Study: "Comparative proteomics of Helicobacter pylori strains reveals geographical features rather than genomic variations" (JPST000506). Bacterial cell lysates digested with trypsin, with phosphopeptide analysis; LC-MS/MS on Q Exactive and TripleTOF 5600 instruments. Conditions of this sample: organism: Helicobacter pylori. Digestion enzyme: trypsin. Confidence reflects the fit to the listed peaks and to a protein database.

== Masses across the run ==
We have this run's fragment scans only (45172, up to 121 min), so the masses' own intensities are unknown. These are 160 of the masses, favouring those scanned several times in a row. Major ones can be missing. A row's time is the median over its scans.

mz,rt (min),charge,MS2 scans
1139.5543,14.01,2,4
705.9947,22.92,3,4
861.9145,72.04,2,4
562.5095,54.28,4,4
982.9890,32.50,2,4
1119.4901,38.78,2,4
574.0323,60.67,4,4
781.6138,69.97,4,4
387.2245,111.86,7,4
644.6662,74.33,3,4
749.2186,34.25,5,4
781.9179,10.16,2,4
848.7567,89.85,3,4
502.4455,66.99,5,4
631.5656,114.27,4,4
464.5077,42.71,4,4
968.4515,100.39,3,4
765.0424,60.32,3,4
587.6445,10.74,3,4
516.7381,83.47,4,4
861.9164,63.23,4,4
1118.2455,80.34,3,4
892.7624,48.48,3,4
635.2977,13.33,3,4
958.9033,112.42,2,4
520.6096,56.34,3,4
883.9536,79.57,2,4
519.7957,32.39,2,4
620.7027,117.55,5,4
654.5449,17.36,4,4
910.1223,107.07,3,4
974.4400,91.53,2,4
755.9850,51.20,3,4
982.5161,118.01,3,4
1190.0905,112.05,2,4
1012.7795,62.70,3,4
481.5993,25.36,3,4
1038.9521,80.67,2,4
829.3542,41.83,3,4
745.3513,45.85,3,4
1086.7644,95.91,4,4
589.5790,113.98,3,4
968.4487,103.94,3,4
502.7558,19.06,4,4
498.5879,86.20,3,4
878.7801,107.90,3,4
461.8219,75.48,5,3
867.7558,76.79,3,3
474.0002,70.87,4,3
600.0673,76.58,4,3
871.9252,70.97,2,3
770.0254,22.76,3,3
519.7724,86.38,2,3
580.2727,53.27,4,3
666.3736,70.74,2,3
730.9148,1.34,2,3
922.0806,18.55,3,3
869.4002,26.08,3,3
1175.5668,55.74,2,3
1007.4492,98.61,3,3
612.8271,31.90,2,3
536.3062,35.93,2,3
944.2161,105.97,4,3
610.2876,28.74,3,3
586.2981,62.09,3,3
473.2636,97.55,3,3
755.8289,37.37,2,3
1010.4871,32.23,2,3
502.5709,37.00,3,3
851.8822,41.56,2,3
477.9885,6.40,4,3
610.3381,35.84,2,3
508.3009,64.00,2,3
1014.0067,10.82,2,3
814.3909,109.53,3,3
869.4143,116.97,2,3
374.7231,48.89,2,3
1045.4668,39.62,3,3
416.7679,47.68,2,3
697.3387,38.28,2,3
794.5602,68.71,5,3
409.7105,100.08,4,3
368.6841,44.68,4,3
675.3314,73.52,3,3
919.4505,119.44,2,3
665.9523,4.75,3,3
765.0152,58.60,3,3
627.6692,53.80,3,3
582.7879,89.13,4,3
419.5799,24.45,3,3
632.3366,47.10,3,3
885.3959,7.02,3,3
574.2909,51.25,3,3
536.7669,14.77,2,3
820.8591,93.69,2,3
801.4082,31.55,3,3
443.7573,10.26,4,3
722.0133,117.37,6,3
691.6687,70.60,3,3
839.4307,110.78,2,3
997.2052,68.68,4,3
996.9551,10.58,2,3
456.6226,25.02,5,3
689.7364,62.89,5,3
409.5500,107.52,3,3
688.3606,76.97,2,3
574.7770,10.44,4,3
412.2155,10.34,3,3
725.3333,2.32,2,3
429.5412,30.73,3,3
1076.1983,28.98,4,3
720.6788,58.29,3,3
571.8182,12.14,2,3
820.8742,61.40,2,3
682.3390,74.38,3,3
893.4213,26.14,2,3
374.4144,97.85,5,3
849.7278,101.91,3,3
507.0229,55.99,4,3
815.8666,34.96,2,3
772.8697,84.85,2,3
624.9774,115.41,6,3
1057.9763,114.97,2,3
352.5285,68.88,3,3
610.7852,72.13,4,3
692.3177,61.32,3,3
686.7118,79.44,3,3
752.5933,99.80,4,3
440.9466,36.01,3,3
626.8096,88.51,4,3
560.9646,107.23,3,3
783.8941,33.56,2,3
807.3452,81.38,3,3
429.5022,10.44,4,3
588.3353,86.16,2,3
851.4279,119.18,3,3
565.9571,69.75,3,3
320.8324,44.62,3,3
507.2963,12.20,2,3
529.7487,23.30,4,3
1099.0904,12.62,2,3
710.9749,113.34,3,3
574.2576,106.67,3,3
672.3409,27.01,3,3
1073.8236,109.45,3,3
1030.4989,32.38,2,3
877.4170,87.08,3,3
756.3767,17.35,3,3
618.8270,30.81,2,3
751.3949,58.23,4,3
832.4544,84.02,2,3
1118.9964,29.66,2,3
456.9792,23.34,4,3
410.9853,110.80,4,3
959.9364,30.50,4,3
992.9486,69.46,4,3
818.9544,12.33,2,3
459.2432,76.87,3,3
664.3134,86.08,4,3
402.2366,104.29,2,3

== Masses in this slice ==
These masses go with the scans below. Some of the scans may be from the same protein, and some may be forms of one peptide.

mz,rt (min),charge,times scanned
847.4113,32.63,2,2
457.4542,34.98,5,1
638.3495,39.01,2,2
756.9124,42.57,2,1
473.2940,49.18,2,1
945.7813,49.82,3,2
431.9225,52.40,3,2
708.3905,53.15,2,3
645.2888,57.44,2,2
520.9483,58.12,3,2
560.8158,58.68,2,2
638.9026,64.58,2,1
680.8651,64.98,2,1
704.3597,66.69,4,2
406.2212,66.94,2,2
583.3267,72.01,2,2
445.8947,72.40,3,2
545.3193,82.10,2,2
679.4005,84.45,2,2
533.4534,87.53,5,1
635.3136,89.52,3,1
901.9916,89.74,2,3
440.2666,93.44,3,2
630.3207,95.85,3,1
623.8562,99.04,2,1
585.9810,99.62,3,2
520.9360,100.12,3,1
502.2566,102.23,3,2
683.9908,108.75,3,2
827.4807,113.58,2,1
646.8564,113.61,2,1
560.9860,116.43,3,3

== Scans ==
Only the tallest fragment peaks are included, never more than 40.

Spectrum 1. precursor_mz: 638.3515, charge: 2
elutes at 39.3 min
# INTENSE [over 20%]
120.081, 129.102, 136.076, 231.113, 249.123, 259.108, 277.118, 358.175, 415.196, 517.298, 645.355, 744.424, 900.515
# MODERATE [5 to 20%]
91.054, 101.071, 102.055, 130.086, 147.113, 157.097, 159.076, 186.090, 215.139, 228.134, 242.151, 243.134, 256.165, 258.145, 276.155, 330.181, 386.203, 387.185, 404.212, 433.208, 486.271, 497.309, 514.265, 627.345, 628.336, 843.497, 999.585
Putative peptide: EFVGVVQIQEK (confident, 99%)
Protein: Protoporphyrinogen IX oxidase (HP_1484, O26018) (or a close relative)
Ion assignments: a2 at 249.123, y6 at 744.424, y8 at 900.515, b2 at 277.118, b3-H2O at 358.175, immonium F at 120.081, y5 at 645.355, y1-H2O at 129.102, y4 at 517.298, b2-H2O at 259.108, b4-H2O at 415.196, int(VQ) at 228.134, y9 at 999.585, y3-NH3 at 387.185, a1 at 102.055, y3 at 404.212, y3-H2O at 386.203, y5-NH3 at 628.336, int(VG) at 157.097, int(VGV) at 256.165, y2 at 276.155, y1 at 147.113, y7 at 843.497, y2-H2O at 258.145, int(QI) at 242.151, y5-H2O at 627.345, b4 at 433.208, y1-NH3 at 130.086, b5-H2O at 514.265, immonium Q at 101.071

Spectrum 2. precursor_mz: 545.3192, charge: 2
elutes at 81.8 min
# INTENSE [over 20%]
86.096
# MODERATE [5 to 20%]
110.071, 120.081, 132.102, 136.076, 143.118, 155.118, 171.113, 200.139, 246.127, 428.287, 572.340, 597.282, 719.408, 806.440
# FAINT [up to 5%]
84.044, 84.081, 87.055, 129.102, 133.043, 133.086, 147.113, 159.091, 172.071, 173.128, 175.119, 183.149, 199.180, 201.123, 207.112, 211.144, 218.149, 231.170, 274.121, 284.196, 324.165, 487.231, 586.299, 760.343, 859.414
Putative peptide: GLISFGSPIAK (confident, 99%)
Protein: Transcription elongation factor GreA (greA, A0AAE7DTQ2)
Ion assignments: immonium L/I at 86.096, a2 at 143.118, y8 at 806.440, y2-H2O at 200.139, immonium F at 120.081, y6 at 572.340, y4 at 428.287, b2 at 171.113, y7 at 719.408, y1-H2O at 129.102, y2 at 218.149, y2-NH3 at 201.123, immonium K-NH3 at 84.081, int(PI-CO) at 183.149, y1 at 147.113, b3 at 284.196, int(PI) at 211.144

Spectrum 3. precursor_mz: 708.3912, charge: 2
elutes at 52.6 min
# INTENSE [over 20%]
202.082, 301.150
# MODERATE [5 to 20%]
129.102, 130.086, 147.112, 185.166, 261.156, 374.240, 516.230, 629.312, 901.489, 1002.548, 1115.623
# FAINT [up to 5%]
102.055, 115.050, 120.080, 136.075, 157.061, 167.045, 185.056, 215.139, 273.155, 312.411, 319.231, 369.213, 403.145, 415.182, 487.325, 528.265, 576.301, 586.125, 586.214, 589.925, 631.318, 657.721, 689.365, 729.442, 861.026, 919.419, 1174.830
Putative peptide: SNVITGDEIILNK (confident, 99%)
Protein: Lipopolysaccharide transport periplasmic protein LptA (lptA, A0ABD6HIC8)
Ion assignments: b2 at 202.082, b3 at 301.150, y9 at 1002.548, y1-H2O at 129.102, y3 at 374.240, y10 at 1115.623, y2 at 261.156, y1-NH3 at 130.086, y8 at 901.489, y1 at 147.112, immonium E at 102.055, y4 at 487.325, a3 at 273.155, int(GDEI) at 415.182, int(TGDE) at 403.145, int(IT) at 215.139, b2-NH3 at 185.056, y6 at 729.442

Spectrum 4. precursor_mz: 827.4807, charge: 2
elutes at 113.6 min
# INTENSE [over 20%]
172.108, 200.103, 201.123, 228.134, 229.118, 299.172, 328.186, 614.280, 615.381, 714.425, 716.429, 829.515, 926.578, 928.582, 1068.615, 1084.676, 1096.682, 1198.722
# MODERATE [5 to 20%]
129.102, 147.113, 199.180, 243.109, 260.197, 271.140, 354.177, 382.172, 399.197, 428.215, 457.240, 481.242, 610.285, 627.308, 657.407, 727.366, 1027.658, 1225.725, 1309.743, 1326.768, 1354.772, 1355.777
Putative peptide: DIVQNGVVLTGGGALIK (confident, 99%)
Protein: Cell shape-determining protein MreB (mreB, A0A2A6WC03)
Ion assignments: y10 at 928.582, b2 at 229.118, a2 at 201.123, y9 at 829.515, y8 at 716.429, y12 at 1084.676, y13 at 1198.722, int(VQ) at 228.134, b3 at 328.186, y7 at 615.381, int(GGAL) at 299.172, y14-NH3 at 1309.743, b6 at 627.308, b6-NH3 at 610.285, y1 at 147.113, int(QN) at 243.109, int(VQNG) at 399.197, y14 at 1326.768, int(NGV) at 271.140, y11 at 1027.658, y1-H2O at 129.102, y2 at 260.197

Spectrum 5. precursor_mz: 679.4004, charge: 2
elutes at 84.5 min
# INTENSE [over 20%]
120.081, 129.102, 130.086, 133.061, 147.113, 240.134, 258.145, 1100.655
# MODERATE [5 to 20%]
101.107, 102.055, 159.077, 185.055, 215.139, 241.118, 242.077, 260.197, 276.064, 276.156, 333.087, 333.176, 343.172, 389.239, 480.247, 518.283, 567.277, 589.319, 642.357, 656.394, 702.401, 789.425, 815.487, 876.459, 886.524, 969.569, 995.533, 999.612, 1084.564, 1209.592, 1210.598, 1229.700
Putative peptide: KETLALIAEIEK (confident, 99%)
Protein: Elongation factor Ts (tsf, P55975)
Ion assignments: y1-H2O at 129.102, y1 at 147.113, b2 at 258.145, y1-NH3 at 130.086, b2-H2O at 240.134, y10 at 1100.655, y8 at 886.524, y2 at 276.156, y5 at 589.319, y7 at 815.487, y6 at 702.401, y11 at 1229.700, immonium E at 102.055, y3 at 389.239, y4 at 518.283, a1 at 101.107, b9 at 969.569, b6 at 656.394, int(TL) at 215.139, y9 at 999.612, b2-NH3 at 241.118

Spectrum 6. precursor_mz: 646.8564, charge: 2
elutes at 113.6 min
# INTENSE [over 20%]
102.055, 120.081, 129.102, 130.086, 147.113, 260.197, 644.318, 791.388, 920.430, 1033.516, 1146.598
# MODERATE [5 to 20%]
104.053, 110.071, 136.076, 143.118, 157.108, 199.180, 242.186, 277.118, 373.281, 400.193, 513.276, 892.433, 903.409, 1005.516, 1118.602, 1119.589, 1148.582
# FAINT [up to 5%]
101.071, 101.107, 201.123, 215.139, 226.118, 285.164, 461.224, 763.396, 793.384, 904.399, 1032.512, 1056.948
Putative peptide: RQDLMFEILK (confident, 99%)
Protein: Transcription termination factor Rho (rho, Q9ZLS9)
Ion assignments: b7 at 920.430, y1 at 147.113, y1-H2O at 129.102, y2 at 260.197, b8 at 1033.516, y1-NH3 at 130.086, immonium F at 120.081, b5 at 644.318, immonium E at 102.055, b6 at 791.388, b9 at 1146.598, b3 at 400.193, a8 at 1005.516, int(FE) at 277.118, y2-H2O at 242.186, y9-H2O at 1118.602, y3 at 373.281, b4 at 513.276, a7 at 892.433, immonium M at 104.053, b7-NH3 at 903.409, y9-H2O isotope at 1119.589, immonium K at 101.107, b7-NH3 isotope at 904.399, a6 at 763.396, immonium Q at 101.071, b2 at 285.164

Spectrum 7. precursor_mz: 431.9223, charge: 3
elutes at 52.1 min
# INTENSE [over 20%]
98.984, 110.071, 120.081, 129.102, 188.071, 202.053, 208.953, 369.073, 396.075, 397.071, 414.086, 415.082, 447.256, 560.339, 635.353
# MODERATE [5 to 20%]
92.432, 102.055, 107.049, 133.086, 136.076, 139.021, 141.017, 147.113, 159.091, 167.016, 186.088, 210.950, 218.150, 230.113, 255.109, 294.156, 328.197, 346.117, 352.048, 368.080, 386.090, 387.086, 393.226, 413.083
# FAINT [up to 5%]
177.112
Putative peptide: GVHVLEVLTQAK (confident, 99%)
Protein: Cadmium, zinc and cobalt-transporting ATPase (BB432_05525, A0AAX0RJL9)
Ion assignments: y4 at 447.256, immonium H at 110.071, y5 at 560.339, a2 at 129.102, b6 at 635.353, b3 at 294.156, b4 at 393.226, immonium E at 102.055, y2 at 218.150, y1 at 147.113, y3-H2O at 328.197

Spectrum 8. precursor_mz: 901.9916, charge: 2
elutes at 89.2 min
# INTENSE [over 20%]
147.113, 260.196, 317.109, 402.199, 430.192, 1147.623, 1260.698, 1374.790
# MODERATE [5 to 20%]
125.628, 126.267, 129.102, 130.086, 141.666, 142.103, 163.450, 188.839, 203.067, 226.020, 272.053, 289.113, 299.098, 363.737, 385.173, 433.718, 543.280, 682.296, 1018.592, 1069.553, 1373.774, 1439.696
Putative peptide: DSNIILETKDDSLVIK (confident, 99%)
Protein: a variant or close relative of Beta sliding clamp (dnaN, Q9ZLX4)
Ion assignments: b4 at 430.192, b3 at 317.109, a4 at 402.199, y11 at 1260.698, y10 at 1147.623, y2 at 260.196, y12 isotope at 1374.790, y1 at 147.113, y9 at 1018.592, y1-NH3 at 130.086, y12 at 1373.774, b5 at 543.280, b3-H2O at 299.098, y1-H2O at 129.102, b2 at 203.067, a3 at 289.113

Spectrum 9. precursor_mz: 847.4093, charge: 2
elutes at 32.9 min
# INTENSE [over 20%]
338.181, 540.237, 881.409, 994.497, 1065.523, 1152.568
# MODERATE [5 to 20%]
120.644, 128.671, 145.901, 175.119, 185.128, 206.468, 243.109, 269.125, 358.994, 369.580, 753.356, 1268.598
Putative peptide: IANGADSALQNVSDYR (confident, 99%)
Protein: Uncharacterized MscS family protein HP_0415 (HP_0415, O25170)
Ion assignments: y2 at 338.181, y8 at 994.497, y4 at 540.237, y10 at 1152.568, y9 at 1065.523, y7 at 881.409, b2 at 185.128, int(QN) at 243.109, y1 at 175.119, y6 at 753.356

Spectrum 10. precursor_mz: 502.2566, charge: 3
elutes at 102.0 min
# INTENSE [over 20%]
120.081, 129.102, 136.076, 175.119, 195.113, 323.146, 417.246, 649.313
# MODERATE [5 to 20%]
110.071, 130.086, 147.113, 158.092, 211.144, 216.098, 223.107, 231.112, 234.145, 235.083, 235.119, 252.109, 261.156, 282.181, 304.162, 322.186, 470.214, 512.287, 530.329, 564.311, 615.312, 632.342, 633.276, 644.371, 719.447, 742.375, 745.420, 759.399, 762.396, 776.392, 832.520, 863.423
Putative peptide: DHAFYLNNLIER (fairly confident, 90%)
Protein: M3 family oligoendopeptidase (F7218_01730, A0A7K1NZH6) (or a close relative)
Ion assignments: immonium F at 120.081, immonium Y at 136.076, y3 at 417.246, y1 at 175.119, immonium H at 110.071, y2 at 304.162, y5 at 644.371, y4 at 530.329, b2-H2O at 235.083, y1-NH3 at 158.092

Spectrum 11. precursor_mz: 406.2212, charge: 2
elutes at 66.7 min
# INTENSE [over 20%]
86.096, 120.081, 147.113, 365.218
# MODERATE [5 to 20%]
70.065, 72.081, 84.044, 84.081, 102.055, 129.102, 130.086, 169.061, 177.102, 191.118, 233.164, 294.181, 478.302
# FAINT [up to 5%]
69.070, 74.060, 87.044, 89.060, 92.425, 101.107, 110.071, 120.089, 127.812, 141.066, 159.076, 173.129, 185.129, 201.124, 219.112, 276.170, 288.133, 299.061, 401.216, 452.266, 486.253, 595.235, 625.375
Putative peptide: EGFLAFK (confident, 99%)
Protein: Histidine kinase (BB451_02235, A0AB73S111)
Ion assignments: immonium L/I at 86.096, immonium F at 120.081, y1 at 147.113, y3 at 365.218, y2 at 294.181, y1-H2O at 129.102, y1-NH3 at 130.086, immonium K-NH3 at 84.081, immonium E-H2O at 84.044, y4 at 478.302, a1 at 102.055, int(AF-CO) at 191.118, b2-H2O at 169.061, y2-H2O at 276.170, y5 at 625.375, immonium K at 101.107, int(AF) at 219.112, int(LA) at 185.129, a2 at 159.076

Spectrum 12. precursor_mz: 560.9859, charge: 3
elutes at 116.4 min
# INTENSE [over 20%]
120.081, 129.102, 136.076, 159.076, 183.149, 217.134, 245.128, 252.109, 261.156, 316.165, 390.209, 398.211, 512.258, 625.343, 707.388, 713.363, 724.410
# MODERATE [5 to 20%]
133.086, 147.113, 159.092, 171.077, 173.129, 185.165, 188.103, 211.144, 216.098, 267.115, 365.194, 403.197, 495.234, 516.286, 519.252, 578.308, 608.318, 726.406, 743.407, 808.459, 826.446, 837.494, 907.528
Putative peptide: LPFASLNTIVLNHNK (confident, 99%)
Protein: Plasmid stabilization protein (HGK51_04210, A0ABD7CD56)
Ion assignments: y6 at 724.410, immonium F at 120.081, y5 at 625.343, y4 at 512.258, int(PF-CO) at 217.134, y3 at 398.211, y6-NH3 at 707.388, y2 at 261.156, int(NH) at 252.109, int(PFA) at 316.165, int(PF) at 245.128, a2 at 183.149, y1-H2O at 129.102, int(AS) at 159.076, b8-H2O at 826.446, b5 at 516.286, int(NT) at 216.098, b7 at 743.407, b2 at 211.144, y7 at 837.494, y5-NH3 at 608.318, int(NT-CO) at 188.103, y4-NH3 at 495.234, y1 at 147.113, int(LNH) at 365.194, int(PFAS) at 403.197

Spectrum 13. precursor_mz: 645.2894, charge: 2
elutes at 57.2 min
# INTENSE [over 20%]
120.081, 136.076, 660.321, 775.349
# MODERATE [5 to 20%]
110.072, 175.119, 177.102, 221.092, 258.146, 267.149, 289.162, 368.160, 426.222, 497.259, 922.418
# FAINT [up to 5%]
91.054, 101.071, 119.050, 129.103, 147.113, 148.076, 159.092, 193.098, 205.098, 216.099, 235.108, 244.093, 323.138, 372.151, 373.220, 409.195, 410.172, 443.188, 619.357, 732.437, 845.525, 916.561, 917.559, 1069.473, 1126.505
Putative peptide: YGFFDYAHNR (confident, 99%)
Protein: Outer membrane protein (HG562_07295, A0AAE7TRU8)
Ion assignments: immonium F at 120.081, immonium Y at 136.076, y5 at 660.321, y6 at 775.349, y7 at 922.418, b2 at 221.092, y4 at 497.259, y3 at 426.222, y1 at 175.119, y2 at 289.162, int(GF-CO) at 177.102, b3 at 368.160, immonium H at 110.072, a2 at 193.098, y9 at 1126.505, int(FFD) at 410.172, int(YA) at 235.108, int(GF) at 205.098, y3-NH3 at 409.195

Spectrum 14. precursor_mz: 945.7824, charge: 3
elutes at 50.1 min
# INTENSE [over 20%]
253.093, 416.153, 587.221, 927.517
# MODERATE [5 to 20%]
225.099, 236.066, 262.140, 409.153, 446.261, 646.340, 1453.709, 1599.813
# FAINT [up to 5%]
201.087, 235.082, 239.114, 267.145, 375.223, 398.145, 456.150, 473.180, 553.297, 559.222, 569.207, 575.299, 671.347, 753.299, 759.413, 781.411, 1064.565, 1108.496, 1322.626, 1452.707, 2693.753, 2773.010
Putative peptide: DHYGNPSSLHQFGTETHPAIAEALDK (confident, 99%)
Protein: Cysteine desulfurase IscS (iscS, Q9ZML2)
Ion assignments: b2 at 253.093, y9 at 927.517, b3 at 416.153, b5 at 587.221, y2 at 262.140, y4 at 446.261, y6 at 646.340, a2 at 225.099, y15 at 1599.813, int(PAIAEA) at 553.297, b4 at 473.180, b2-H2O at 235.082, b5-H2O at 569.207, y5 at 575.299, a5 at 559.222, y14 at 1452.707, y7 at 759.413, y3 at 375.223, y10 at 1064.565, b3-H2O at 398.145, b10 at 1108.496, b7-H2O at 753.299, int(TH) at 239.114, int(AE) at 201.087

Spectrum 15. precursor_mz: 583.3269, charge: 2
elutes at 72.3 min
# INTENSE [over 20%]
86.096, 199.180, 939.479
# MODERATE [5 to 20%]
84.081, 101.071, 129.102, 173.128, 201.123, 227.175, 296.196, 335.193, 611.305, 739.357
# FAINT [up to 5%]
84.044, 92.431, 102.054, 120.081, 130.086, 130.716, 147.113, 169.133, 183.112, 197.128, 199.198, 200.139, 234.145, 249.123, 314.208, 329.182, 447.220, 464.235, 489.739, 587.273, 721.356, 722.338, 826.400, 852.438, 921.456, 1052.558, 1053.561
Putative peptide: LLSLQFETSK (confident, 99%)
Protein: DEAD-box ATP-dependent RNA helicase RhpA (rhpA, O25029)
Ion assignments: immonium L/I at 86.096, a2 at 199.180, y8 at 939.479, b2 at 227.175, y5 at 611.305, int(LS-CO) at 173.128, y3 at 335.193, y1-H2O at 129.102, int(LS) at 201.123, immonium K-NH3 at 84.081, b3-H2O at 296.196, y6 at 739.357, immonium Q at 101.071, y4 at 464.235, y1 at 147.113, y6-NH3 at 722.338, b3 at 314.208, int(SLQ) at 329.182, immonium F at 120.081, y9 isotope at 1053.561, y6-H2O at 721.356, immonium E-H2O at 84.044, y1-NH3 at 130.086, y9 at 1052.558, int(LS-H2O) at 183.112, y2 at 234.145, immonium E at 102.054

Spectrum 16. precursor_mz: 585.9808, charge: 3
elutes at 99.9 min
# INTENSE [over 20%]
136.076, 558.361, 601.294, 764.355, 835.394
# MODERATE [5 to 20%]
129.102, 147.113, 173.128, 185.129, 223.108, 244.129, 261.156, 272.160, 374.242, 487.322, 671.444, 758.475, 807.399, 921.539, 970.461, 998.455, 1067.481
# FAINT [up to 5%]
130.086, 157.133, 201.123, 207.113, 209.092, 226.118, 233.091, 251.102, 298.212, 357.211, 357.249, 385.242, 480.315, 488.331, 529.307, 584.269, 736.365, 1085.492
Putative peptide: RLESDYAYSIALLNK (confident, 99%)
Protein: a variant or close relative of Efflux transporter periplasmic adaptor subunit (B0X69_03405, A0A2A6T680)
Ion assignments: immonium Y at 136.076, b7 at 835.394, b5 at 601.294, b6 at 764.355, y5 at 558.361, y2 at 261.156, a7 at 807.399, y7 at 758.475, y1-H2O at 129.102, y3 at 374.242, y4 at 487.322, y6 at 671.444, int(SI-CO) at 173.128, int(IA) at 185.129, y8 at 921.539, int(SIA) at 272.160, b9-H2O at 1067.481, a8 at 970.461, b8 at 998.455, y1 at 147.113, y2-NH3 at 244.129, int(YS-CO) at 223.108, b9 at 1085.492, int(IAL) at 298.212, int(SI) at 201.123, int(IA-CO) at 157.133, a6 at 736.365, y1-NH3 at 130.086, int(YS-H2O) at 233.091, int(SIAL) at 385.242, int(YS) at 251.102, y4 isotope at 488.331, y3-NH3 at 357.211, b5-NH3 at 584.269

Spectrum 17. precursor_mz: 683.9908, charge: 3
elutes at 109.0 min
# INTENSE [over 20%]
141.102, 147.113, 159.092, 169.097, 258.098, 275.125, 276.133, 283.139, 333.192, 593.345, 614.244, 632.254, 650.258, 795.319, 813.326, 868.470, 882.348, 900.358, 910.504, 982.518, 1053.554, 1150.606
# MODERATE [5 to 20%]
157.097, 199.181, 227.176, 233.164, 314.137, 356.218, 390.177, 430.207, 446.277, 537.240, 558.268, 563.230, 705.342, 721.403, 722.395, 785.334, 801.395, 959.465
Putative peptide: HHSNSSYSPANFQFLWK (confident, 99%)
Protein: Outer membrane protein (HG562_07295, A0AAE7TRU8)
Ion assignments: b2 at 275.125, b6-H2O at 632.254, y2 at 333.192, y9 at 1150.606, b8-H2O at 882.348, y7 at 982.518, y4 at 593.345, immonium W at 159.092, b8 at 900.358, y8 at 1053.554, int(PA-CO) at 141.102, int(PAN) at 283.139, b7 at 813.326, y6 at 868.470, b6 at 650.258, int(PA) at 169.097, int(FQ) at 276.133, y1 at 147.113, b7-H2O at 795.319, y5 at 721.403, y3 at 446.277, int(PANFQ) at 558.268, a7 at 785.334, b5 at 563.230, int(NFQ) at 390.177, int(PANF) at 430.207, int(PANFQF) at 705.342, int(NFQF) at 537.240, y5 isotope at 722.395

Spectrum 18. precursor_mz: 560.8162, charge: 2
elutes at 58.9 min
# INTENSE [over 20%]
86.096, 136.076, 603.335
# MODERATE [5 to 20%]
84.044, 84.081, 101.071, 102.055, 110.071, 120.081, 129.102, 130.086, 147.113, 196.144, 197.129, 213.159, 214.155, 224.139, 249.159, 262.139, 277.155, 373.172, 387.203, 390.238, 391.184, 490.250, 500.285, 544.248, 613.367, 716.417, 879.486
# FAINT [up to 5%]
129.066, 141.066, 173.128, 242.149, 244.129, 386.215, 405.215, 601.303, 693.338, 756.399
Putative peptide: QLYILVEDK (confident, 99%)
Protein: Biopolymer transporter ExbD (HGK51_06990, A0ABD7CDU2)
Ion assignments: immonium L/I at 86.096, immonium Y at 136.076, y5 at 603.335, y2 at 262.139, y1-H2O at 129.102, immonium K-NH3 at 84.081, a2 at 214.155, immonium E-H2O at 84.044, y3-H2O at 373.172, y4 at 490.250, y1 at 147.113, b2-H2O at 224.139, y7 at 879.486, y1-NH3 at 130.086, y6 at 716.417, y3 at 391.184, a1 at 101.071, int(LY-CO) at 249.159, immonium E at 102.055, b5-H2O at 613.367, int(LY) at 277.155, b4-H2O at 500.285, b3-H2O at 387.203, int(LYI) at 390.238, int(LV) at 213.159, b2 at 242.149, b3 at 405.215, y2-H2O at 244.129

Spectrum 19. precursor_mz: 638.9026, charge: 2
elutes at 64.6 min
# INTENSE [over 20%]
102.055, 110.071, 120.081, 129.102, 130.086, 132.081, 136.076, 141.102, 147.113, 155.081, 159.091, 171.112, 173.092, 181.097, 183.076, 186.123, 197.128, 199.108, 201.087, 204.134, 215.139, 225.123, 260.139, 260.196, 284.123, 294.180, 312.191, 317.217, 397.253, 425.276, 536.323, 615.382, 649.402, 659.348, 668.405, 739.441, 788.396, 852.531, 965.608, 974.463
Putative peptide: PTLLIAHTIIGK (confident, 99%)
Protein: Transketolase (tkt, A0A7K1NYU6)
Ion assignments: immonium H at 110.071, b2-H2O at 181.097, y1 at 147.113, y1-H2O at 129.102, b3-H2O at 294.180, y2 at 204.134, b2 at 199.108, b3 at 312.191, a2 at 171.112, y1-NH3 at 130.086, int(TL-H2O) at 197.128, int(TL) at 215.139, y8 at 852.531, y7 at 739.441, y2-H2O at 186.123, y3 at 317.217, y9 at 965.608, b4 at 425.276, y6 at 668.405

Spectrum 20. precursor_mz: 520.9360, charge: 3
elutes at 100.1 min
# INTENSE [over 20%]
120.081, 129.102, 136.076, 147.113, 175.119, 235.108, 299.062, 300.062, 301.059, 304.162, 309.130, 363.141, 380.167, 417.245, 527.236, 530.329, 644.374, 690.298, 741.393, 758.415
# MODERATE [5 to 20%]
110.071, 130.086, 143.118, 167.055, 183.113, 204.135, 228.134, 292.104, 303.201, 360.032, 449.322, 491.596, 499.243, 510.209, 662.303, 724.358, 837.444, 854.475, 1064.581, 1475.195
Putative peptide: (+57.02)-NHAFYLNNLIER (tentative, 50%); NH(+57.02)AFYLNNLIER (doubtful, 25%)
Protein: M3 family oligoendopeptidase (F7218_01730, A0A7K1NZH6), if the peptide is right
Ion assignments for the first candidate: y3 at 417.245, immonium Y at 136.076, b4 at 527.236, immonium F at 120.081, y1 at 175.119, b3 at 380.167, b5 at 690.298, b2 at 309.130, y4 at 530.329, y6 at 758.415, y2 at 304.162, y6-NH3 at 741.393, y5 at 644.374, b3-NH3 at 363.141, b2-NH3 at 292.104, immonium H at 110.071, y7-NH3 at 854.475, b4-NH3 at 510.209, int(LN) at 228.134, a5 at 662.303, a4 at 499.243

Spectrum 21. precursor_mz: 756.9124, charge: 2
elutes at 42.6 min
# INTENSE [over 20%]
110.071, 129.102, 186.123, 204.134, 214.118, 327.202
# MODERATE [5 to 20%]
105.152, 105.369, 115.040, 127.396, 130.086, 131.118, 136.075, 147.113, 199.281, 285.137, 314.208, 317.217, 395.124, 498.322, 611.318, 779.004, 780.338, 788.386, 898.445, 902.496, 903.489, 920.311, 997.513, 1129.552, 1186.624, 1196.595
Putative peptide: (+57.02)-GVLFHTDAVQAIGK (leaning, 70%)
Protein: Cysteine desulfurase IscS (iscS, Q9ZML2), if the peptide is right
Ion assignments: a2 at 186.123, b2 at 214.118, y2 at 204.134, y1-H2O at 129.102, immonium H at 110.071, b3 at 327.202, y1-NH3 at 130.086, y9 at 902.496, y1 at 147.113, y9 isotope at 903.489, y3 at 317.217, int(FH) at 285.137, b9 at 997.513, y11 at 1186.624, b8 at 898.445, b11 at 1196.595

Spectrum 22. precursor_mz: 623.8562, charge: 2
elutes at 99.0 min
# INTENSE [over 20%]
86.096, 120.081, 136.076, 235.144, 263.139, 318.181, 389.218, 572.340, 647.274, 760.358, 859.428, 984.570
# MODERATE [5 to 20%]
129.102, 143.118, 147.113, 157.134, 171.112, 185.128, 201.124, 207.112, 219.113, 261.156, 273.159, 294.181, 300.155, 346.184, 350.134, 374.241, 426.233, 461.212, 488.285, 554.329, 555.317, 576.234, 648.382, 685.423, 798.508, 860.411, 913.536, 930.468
Putative peptide: VYADLLPTLNK (confident, 99%)
Protein: 2-nitropropane dioxygenase (BIZ48_03970, A0A1Q9J9N6)
Ion assignments: immonium Y at 136.076, a2 at 235.144, y5 at 572.340, immonium L/I at 86.096, b2 at 263.139, y9 at 984.570, int(YAD) at 350.134, y8 at 913.536, y1-H2O at 129.102, y6 at 685.423, y2 at 261.156, int(ADL) at 300.155, y3 at 374.241, y5-H2O at 554.329, y7 at 798.508, y5-NH3 at 555.317, y1 at 147.113, int(PTLN) at 426.233
Probably co-isolated: GLFAVIADDNGR/2 at m/z 624.32, with b2 at 171.112, b3 at 318.181, y3 at 346.184, b4 at 389.218, y4 at 461.212, b5 at 488.285, y5 at 576.234, y6 at 647.274, y7 at 760.358, y8 at 859.428, y9 at 930.468

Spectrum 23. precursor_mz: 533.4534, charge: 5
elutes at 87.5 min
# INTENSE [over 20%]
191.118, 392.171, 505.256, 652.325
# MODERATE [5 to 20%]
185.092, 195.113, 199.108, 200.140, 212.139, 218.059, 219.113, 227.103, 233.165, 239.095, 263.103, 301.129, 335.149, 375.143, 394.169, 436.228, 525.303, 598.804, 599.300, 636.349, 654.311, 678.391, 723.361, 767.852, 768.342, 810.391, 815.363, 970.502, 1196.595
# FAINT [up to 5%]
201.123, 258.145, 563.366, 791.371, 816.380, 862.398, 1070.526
Putative peptide: no confident match

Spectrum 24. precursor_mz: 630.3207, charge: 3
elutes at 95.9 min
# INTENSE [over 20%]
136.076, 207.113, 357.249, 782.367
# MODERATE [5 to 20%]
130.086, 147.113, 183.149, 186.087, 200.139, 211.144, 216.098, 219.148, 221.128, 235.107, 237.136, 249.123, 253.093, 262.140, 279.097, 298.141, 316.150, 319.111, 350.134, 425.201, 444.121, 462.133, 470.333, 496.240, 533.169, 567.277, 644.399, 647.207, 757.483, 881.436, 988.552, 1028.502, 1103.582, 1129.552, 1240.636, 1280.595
Putative peptide: AYDSIVHDAC(+57.02)ISSLPIK (confident, 99%)
Protein: 1-deoxy-D-xylulose-5-phosphate synthase (dxs, O25121)
Ion assignments: immonium Y at 136.076, a2 at 207.113, y3 at 357.249, y1 at 147.113, y6 at 644.399, b2 at 235.107, y11 at 1240.636, int(LP-CO) at 183.149, y10 at 1103.582, y1-NH3 at 130.086, int(DSI-H2O) at 298.141, int(YD) at 279.097, int(DSI) at 316.150, int(HD) at 253.093, int(LP) at 211.144, y7 at 757.483, y9 at 988.552, int(VH) at 237.136, b3 at 350.134, y4 at 470.333

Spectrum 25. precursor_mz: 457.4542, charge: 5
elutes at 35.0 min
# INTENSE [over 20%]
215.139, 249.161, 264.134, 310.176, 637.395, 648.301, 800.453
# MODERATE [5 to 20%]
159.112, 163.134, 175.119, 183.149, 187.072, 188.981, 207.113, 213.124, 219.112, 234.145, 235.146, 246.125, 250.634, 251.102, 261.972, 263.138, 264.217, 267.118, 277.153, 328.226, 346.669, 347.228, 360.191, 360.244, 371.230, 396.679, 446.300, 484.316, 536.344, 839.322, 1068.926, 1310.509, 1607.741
Putative peptide: unassigned

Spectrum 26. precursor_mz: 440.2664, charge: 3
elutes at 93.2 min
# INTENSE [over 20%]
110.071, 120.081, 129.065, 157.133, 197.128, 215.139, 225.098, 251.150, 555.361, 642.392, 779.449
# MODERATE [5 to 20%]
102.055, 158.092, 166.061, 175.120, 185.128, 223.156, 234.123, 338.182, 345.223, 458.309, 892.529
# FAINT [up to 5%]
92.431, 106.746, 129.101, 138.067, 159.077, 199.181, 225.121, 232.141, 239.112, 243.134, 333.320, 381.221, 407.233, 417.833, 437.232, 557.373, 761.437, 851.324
Putative peptide: EIALIHSPLLGR (confident, 99%)
Protein: UDP-N-acetylmuramoyl-L-alanyl-D-glutamate--2,6-diaminopimelate ligase (murE, A0AAW8XCD6)
Ion assignments: immonium H at 110.071, y6 at 642.392, y5 at 555.361, a2 at 215.139, int(IH) at 251.150, int(IA-CO) at 157.133, int(HS) at 225.098, y7 at 779.449, y3 at 345.223, int(IA) at 185.128, a1 at 102.055, int(IH-CO) at 223.156, y1 at 175.120, y8 at 892.529, y1-NH3 at 158.092, y4 at 458.309, int(IHS) at 338.182, b2 at 243.134, y7-H2O at 761.437, y2 at 232.141, y7-H2O 2+ at 381.221, b2-H2O at 225.121

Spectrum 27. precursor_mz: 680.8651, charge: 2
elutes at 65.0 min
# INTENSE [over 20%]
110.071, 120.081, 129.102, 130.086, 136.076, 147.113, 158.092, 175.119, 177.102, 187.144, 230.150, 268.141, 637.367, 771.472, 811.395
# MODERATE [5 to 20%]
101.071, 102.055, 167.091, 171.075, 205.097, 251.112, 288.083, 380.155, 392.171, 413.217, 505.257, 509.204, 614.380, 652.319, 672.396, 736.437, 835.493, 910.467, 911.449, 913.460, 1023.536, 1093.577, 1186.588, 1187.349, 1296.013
Putative peptide: (-17.03)-QREEVVSVLYR (confident, 99%)
Protein: Ferric uptake regulation protein (fur, O25671)
Ion assignments: y1 at 175.119, immonium Y at 136.076, b2 at 268.141, y5 at 637.367, y1-NH3 at 158.092, b7 at 811.395, y6 at 736.437, b9 at 1023.536, b3-NH3 at 380.155, y7 at 835.493, immonium E at 102.055, immonium Q at 101.071, b4-NH3 at 509.204, b8 at 910.467, y9 at 1093.577, b10 at 1186.588, b2-NH3 at 251.112

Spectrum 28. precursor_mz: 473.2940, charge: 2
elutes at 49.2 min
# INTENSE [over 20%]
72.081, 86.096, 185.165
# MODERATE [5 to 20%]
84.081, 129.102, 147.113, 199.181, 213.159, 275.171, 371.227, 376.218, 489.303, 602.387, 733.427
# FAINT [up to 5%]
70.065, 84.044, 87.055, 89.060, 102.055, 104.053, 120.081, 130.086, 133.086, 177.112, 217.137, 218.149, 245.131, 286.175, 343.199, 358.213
Putative peptide: LVMLLTGAK (confident, 99%)
Protein: Lysine--tRNA ligase (lysS, P56126)
Ion assignments: immonium L/I at 86.096, a2 at 185.165, immonium V at 72.081, y1-H2O at 129.102, y7 at 733.427, b2 at 213.159, y4 at 376.218, y5 at 489.303, y6 at 602.387, immonium K-NH3 at 84.081, y3 at 275.171, y1 at 147.113, immonium M at 104.053, int(ML-CO) at 217.137, int(ML) at 245.131, y4-H2O at 358.213, y1-NH3 at 130.086, int(LTGA) at 343.199, y2 at 218.149

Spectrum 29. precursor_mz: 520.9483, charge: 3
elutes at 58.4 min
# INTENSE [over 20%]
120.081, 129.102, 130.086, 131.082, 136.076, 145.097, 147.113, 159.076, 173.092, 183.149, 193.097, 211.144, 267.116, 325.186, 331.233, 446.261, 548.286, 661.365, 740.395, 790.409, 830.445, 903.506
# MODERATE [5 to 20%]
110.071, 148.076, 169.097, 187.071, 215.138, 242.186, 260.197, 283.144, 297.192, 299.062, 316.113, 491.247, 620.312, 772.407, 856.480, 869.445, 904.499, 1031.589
Putative peptide: TGEEIKIEIGC(+57.02)AIK (confident, 99%)
Protein: Cell shape-determining protein MreB (mreB, A0A2A6WC03)
Ion assignments: y1-H2O at 129.102, b2 at 159.076, y7 at 790.409, y6 at 661.365, y1 at 147.113, y8 at 903.506, a2 at 131.082, y3 at 331.233, y5 at 548.286, y1-NH3 at 130.086, y8 isotope at 904.499, y2 at 260.197, int(GEE) at 316.113, y2-H2O at 242.186, y9 at 1031.589, y7-H2O at 772.407

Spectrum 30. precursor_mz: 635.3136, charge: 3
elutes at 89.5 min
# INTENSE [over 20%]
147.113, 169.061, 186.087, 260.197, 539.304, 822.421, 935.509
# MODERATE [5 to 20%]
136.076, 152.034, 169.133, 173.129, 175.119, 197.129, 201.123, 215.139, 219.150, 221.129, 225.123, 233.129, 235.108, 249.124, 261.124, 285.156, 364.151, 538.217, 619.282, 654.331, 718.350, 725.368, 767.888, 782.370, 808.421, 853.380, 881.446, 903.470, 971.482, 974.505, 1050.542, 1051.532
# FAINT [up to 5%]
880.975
Putative peptide: GQVFSSTFDLPAN(+0.98)NHIR (fairly confident, 90%); GQVFSSTFDLPANN(+0.98)HIR (doubtful, 10%)
Protein: Transcription termination factor Rho (rho, Q9ZLS9)
Ion assignments for the first candidate: b2 at 186.087, y7 at 822.421, y4 at 539.304, b2-NH3 at 169.061, y8 at 935.509, y9 at 1050.542, y5 at 654.331, b3 at 285.156, y1 at 175.119, y6 at 725.368, y9 isotope at 1051.532, int(TF) at 249.124, int(TF-CO) at 221.129, int(TFD) at 364.151, int(FS) at 235.108

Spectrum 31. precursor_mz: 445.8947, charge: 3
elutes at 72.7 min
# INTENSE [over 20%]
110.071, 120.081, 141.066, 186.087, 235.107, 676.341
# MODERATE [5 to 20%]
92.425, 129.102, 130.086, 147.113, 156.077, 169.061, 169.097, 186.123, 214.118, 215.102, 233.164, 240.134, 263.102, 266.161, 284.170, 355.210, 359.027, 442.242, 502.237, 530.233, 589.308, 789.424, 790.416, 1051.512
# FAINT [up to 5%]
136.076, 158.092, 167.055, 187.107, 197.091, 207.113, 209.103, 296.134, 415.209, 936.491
Putative peptide: ANVDFLSFSAHK (confident, 99%)
Protein: Cysteine desulfurase IscS (iscS, Q9ZML2)
Ion assignments: immonium F at 120.081, y6 at 676.341, b2 at 186.087, immonium H at 110.071, int(SF) at 235.107, b2-NH3 at 169.061, y2 at 284.170, y4 at 442.242, int(NV-CO) at 186.123, y1-H2O at 129.102, y7 at 789.424, y5 at 589.308, int(DF) at 263.102, y2-H2O at 266.161, y1 at 147.113, y9 at 1051.512, y7 isotope at 790.416, y1-NH3 at 130.086, int(NV) at 214.118, y3 at 355.210, int(VD) at 215.102, int(VD-CO) at 187.107, int(SAH) at 296.134, int(SF-CO) at 207.113, int(AH) at 209.103, y8 at 936.491, a2 at 158.092

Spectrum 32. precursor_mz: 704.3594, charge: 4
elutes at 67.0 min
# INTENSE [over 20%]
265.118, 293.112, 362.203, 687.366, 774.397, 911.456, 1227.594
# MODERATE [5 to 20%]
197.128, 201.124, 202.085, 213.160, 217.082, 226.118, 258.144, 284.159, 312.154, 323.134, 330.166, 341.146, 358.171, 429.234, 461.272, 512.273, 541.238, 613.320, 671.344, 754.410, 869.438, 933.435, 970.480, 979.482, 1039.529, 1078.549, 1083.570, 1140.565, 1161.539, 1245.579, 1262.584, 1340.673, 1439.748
Putative peptide: YENN(+0.98)KPVSIDTIVISTQHSPEVSQK (tentative, 45%); YEN(+0.98)NKPVSIDTIVISTQHSPEVSQK (tentative, 45%)
Protein: S-adenosylmethionine synthase (metK, P56460)
Ion assignments for the first candidate: a2 at 265.118, b2 at 293.112, y6 at 687.366, y7 at 774.397, y8 at 911.456, y11 at 1227.594, y3 at 362.203, y12 at 1340.673, int(PVSID) at 512.273, int(IDT-H2O) at 312.154, int(IDT) at 330.166, int(PVS) at 284.159, b8 at 933.435, y4 at 461.272, y13 at 1439.748, int(IV) at 213.160, int(PV) at 197.128, y2-NH3 at 258.144, y10 at 1140.565, int(DTIV) at 429.234, int(NN(+0.98)K) at 358.171, int(SI) at 201.124, b11 at 1262.584, int(PVSIDT) at 613.320, int(DT) at 217.082, b10 at 1161.539

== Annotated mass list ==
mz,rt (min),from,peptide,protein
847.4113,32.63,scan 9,IANGADSALQNVSDYR,HP_0415
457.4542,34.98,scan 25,no label,-
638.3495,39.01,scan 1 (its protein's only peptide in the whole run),EFVGVVQIQEK,HP_1484 (or a close relative) (rests on one peptide)
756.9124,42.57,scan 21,(+57.02)-GVLFHTDAVQAIGK (uncertain),"iscS, if the peptide is right"
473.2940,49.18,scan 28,LVMLLTGAK,lysS
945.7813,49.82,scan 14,DHYGNPSSLHQFGTETHPAIAEALDK,iscS
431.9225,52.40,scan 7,GVHVLEVLTQAK,"Cadmium, zinc and cobalt-transporting ATPase (A0AAX0RJL9)"
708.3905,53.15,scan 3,SNVITGDEIILNK,lptA
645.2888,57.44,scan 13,YGFFDYAHNR,Outer membrane protein (A0AAE7TRU8)
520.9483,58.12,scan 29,TGEEIKIEIGC(+57.02)AIK,mreB
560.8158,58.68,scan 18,QLYILVEDK,Biopolymer transporter ExbD (A0ABD7CDU2)
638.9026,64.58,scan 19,PTLLIAHTIIGK,tkt
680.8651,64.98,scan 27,(-17.03)-QREEVVSVLYR,fur
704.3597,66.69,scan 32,YENN(+0.98)KPVSIDTIVISTQHSPEVSQK (site uncertain),metK
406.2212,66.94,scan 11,EGFLAFK,Histidine kinase (A0AB73S111)
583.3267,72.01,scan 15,LLSLQFETSK,rhpA
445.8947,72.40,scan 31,ANVDFLSFSAHK,iscS
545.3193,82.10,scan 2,GLISFGSPIAK,greA
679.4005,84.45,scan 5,KETLALIAEIEK,tsf
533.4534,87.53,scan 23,no label,-
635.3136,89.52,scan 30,GQVFSSTFDLPAN(+0.98)NHIR (site uncertain),rho
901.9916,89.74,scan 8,DSNIILETKDDSLVIK,a variant or close relative of dnaN
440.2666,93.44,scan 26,EIALIHSPLLGR,murE
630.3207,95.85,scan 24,AYDSIVHDAC(+57.02)ISSLPIK,dxs
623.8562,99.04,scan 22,VYADLLPTLNK,2-nitropropane dioxygenase (A0A1Q9J9N6)
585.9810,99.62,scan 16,RLESDYAYSIALLNK,a variant or close relative of Efflux transporter periplasmic adaptor subunit (A0A2A6T680)
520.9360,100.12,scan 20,(+57.02)-NHAFYLNNLIER (only a guess),"M3 family oligoendopeptidase (A0A7K1NZH6), if the peptide is right"
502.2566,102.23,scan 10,DHAFYLNNLIER,M3 family oligoendopeptidase (A0A7K1NZH6) (or a close relative)
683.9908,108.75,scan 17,HHSNSSYSPANFQFLWK,Outer membrane protein (A0AAE7TRU8)
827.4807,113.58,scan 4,DIVQNGVVLTGGGALIK,mreB
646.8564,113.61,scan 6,RQDLMFEILK,rho
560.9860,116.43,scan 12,LPFASLNTIVLNHNK,Plasmid stabilization protein (A0ABD7CD56)

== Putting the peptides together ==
- Scans 4 and 29: 2 peptides of Cell shape-determining protein MreB (mreB, A0A2A6WC03). These scans cover residues 215-228 and 286-302 of its 347 residues.
- Scans 6 and 30: 2 peptides of Transcription termination factor Rho (rho, Q9ZLS9). These scans cover residues 53-62 and 244-260 of its 438 residues.
- Scans 13 and 17: 2 peptides of Outer membrane protein (HG562_07295, A0AAE7TRU8). These scans cover residues 79-88 and 177-193 of its 248 residues.
- Scans 14 and 31: 2 peptides of Cysteine desulfurase IscS (iscS, Q9ZML2). These scans cover residues 29-54 and 195-206 of its 387 residues. Scan 21 may belong here too.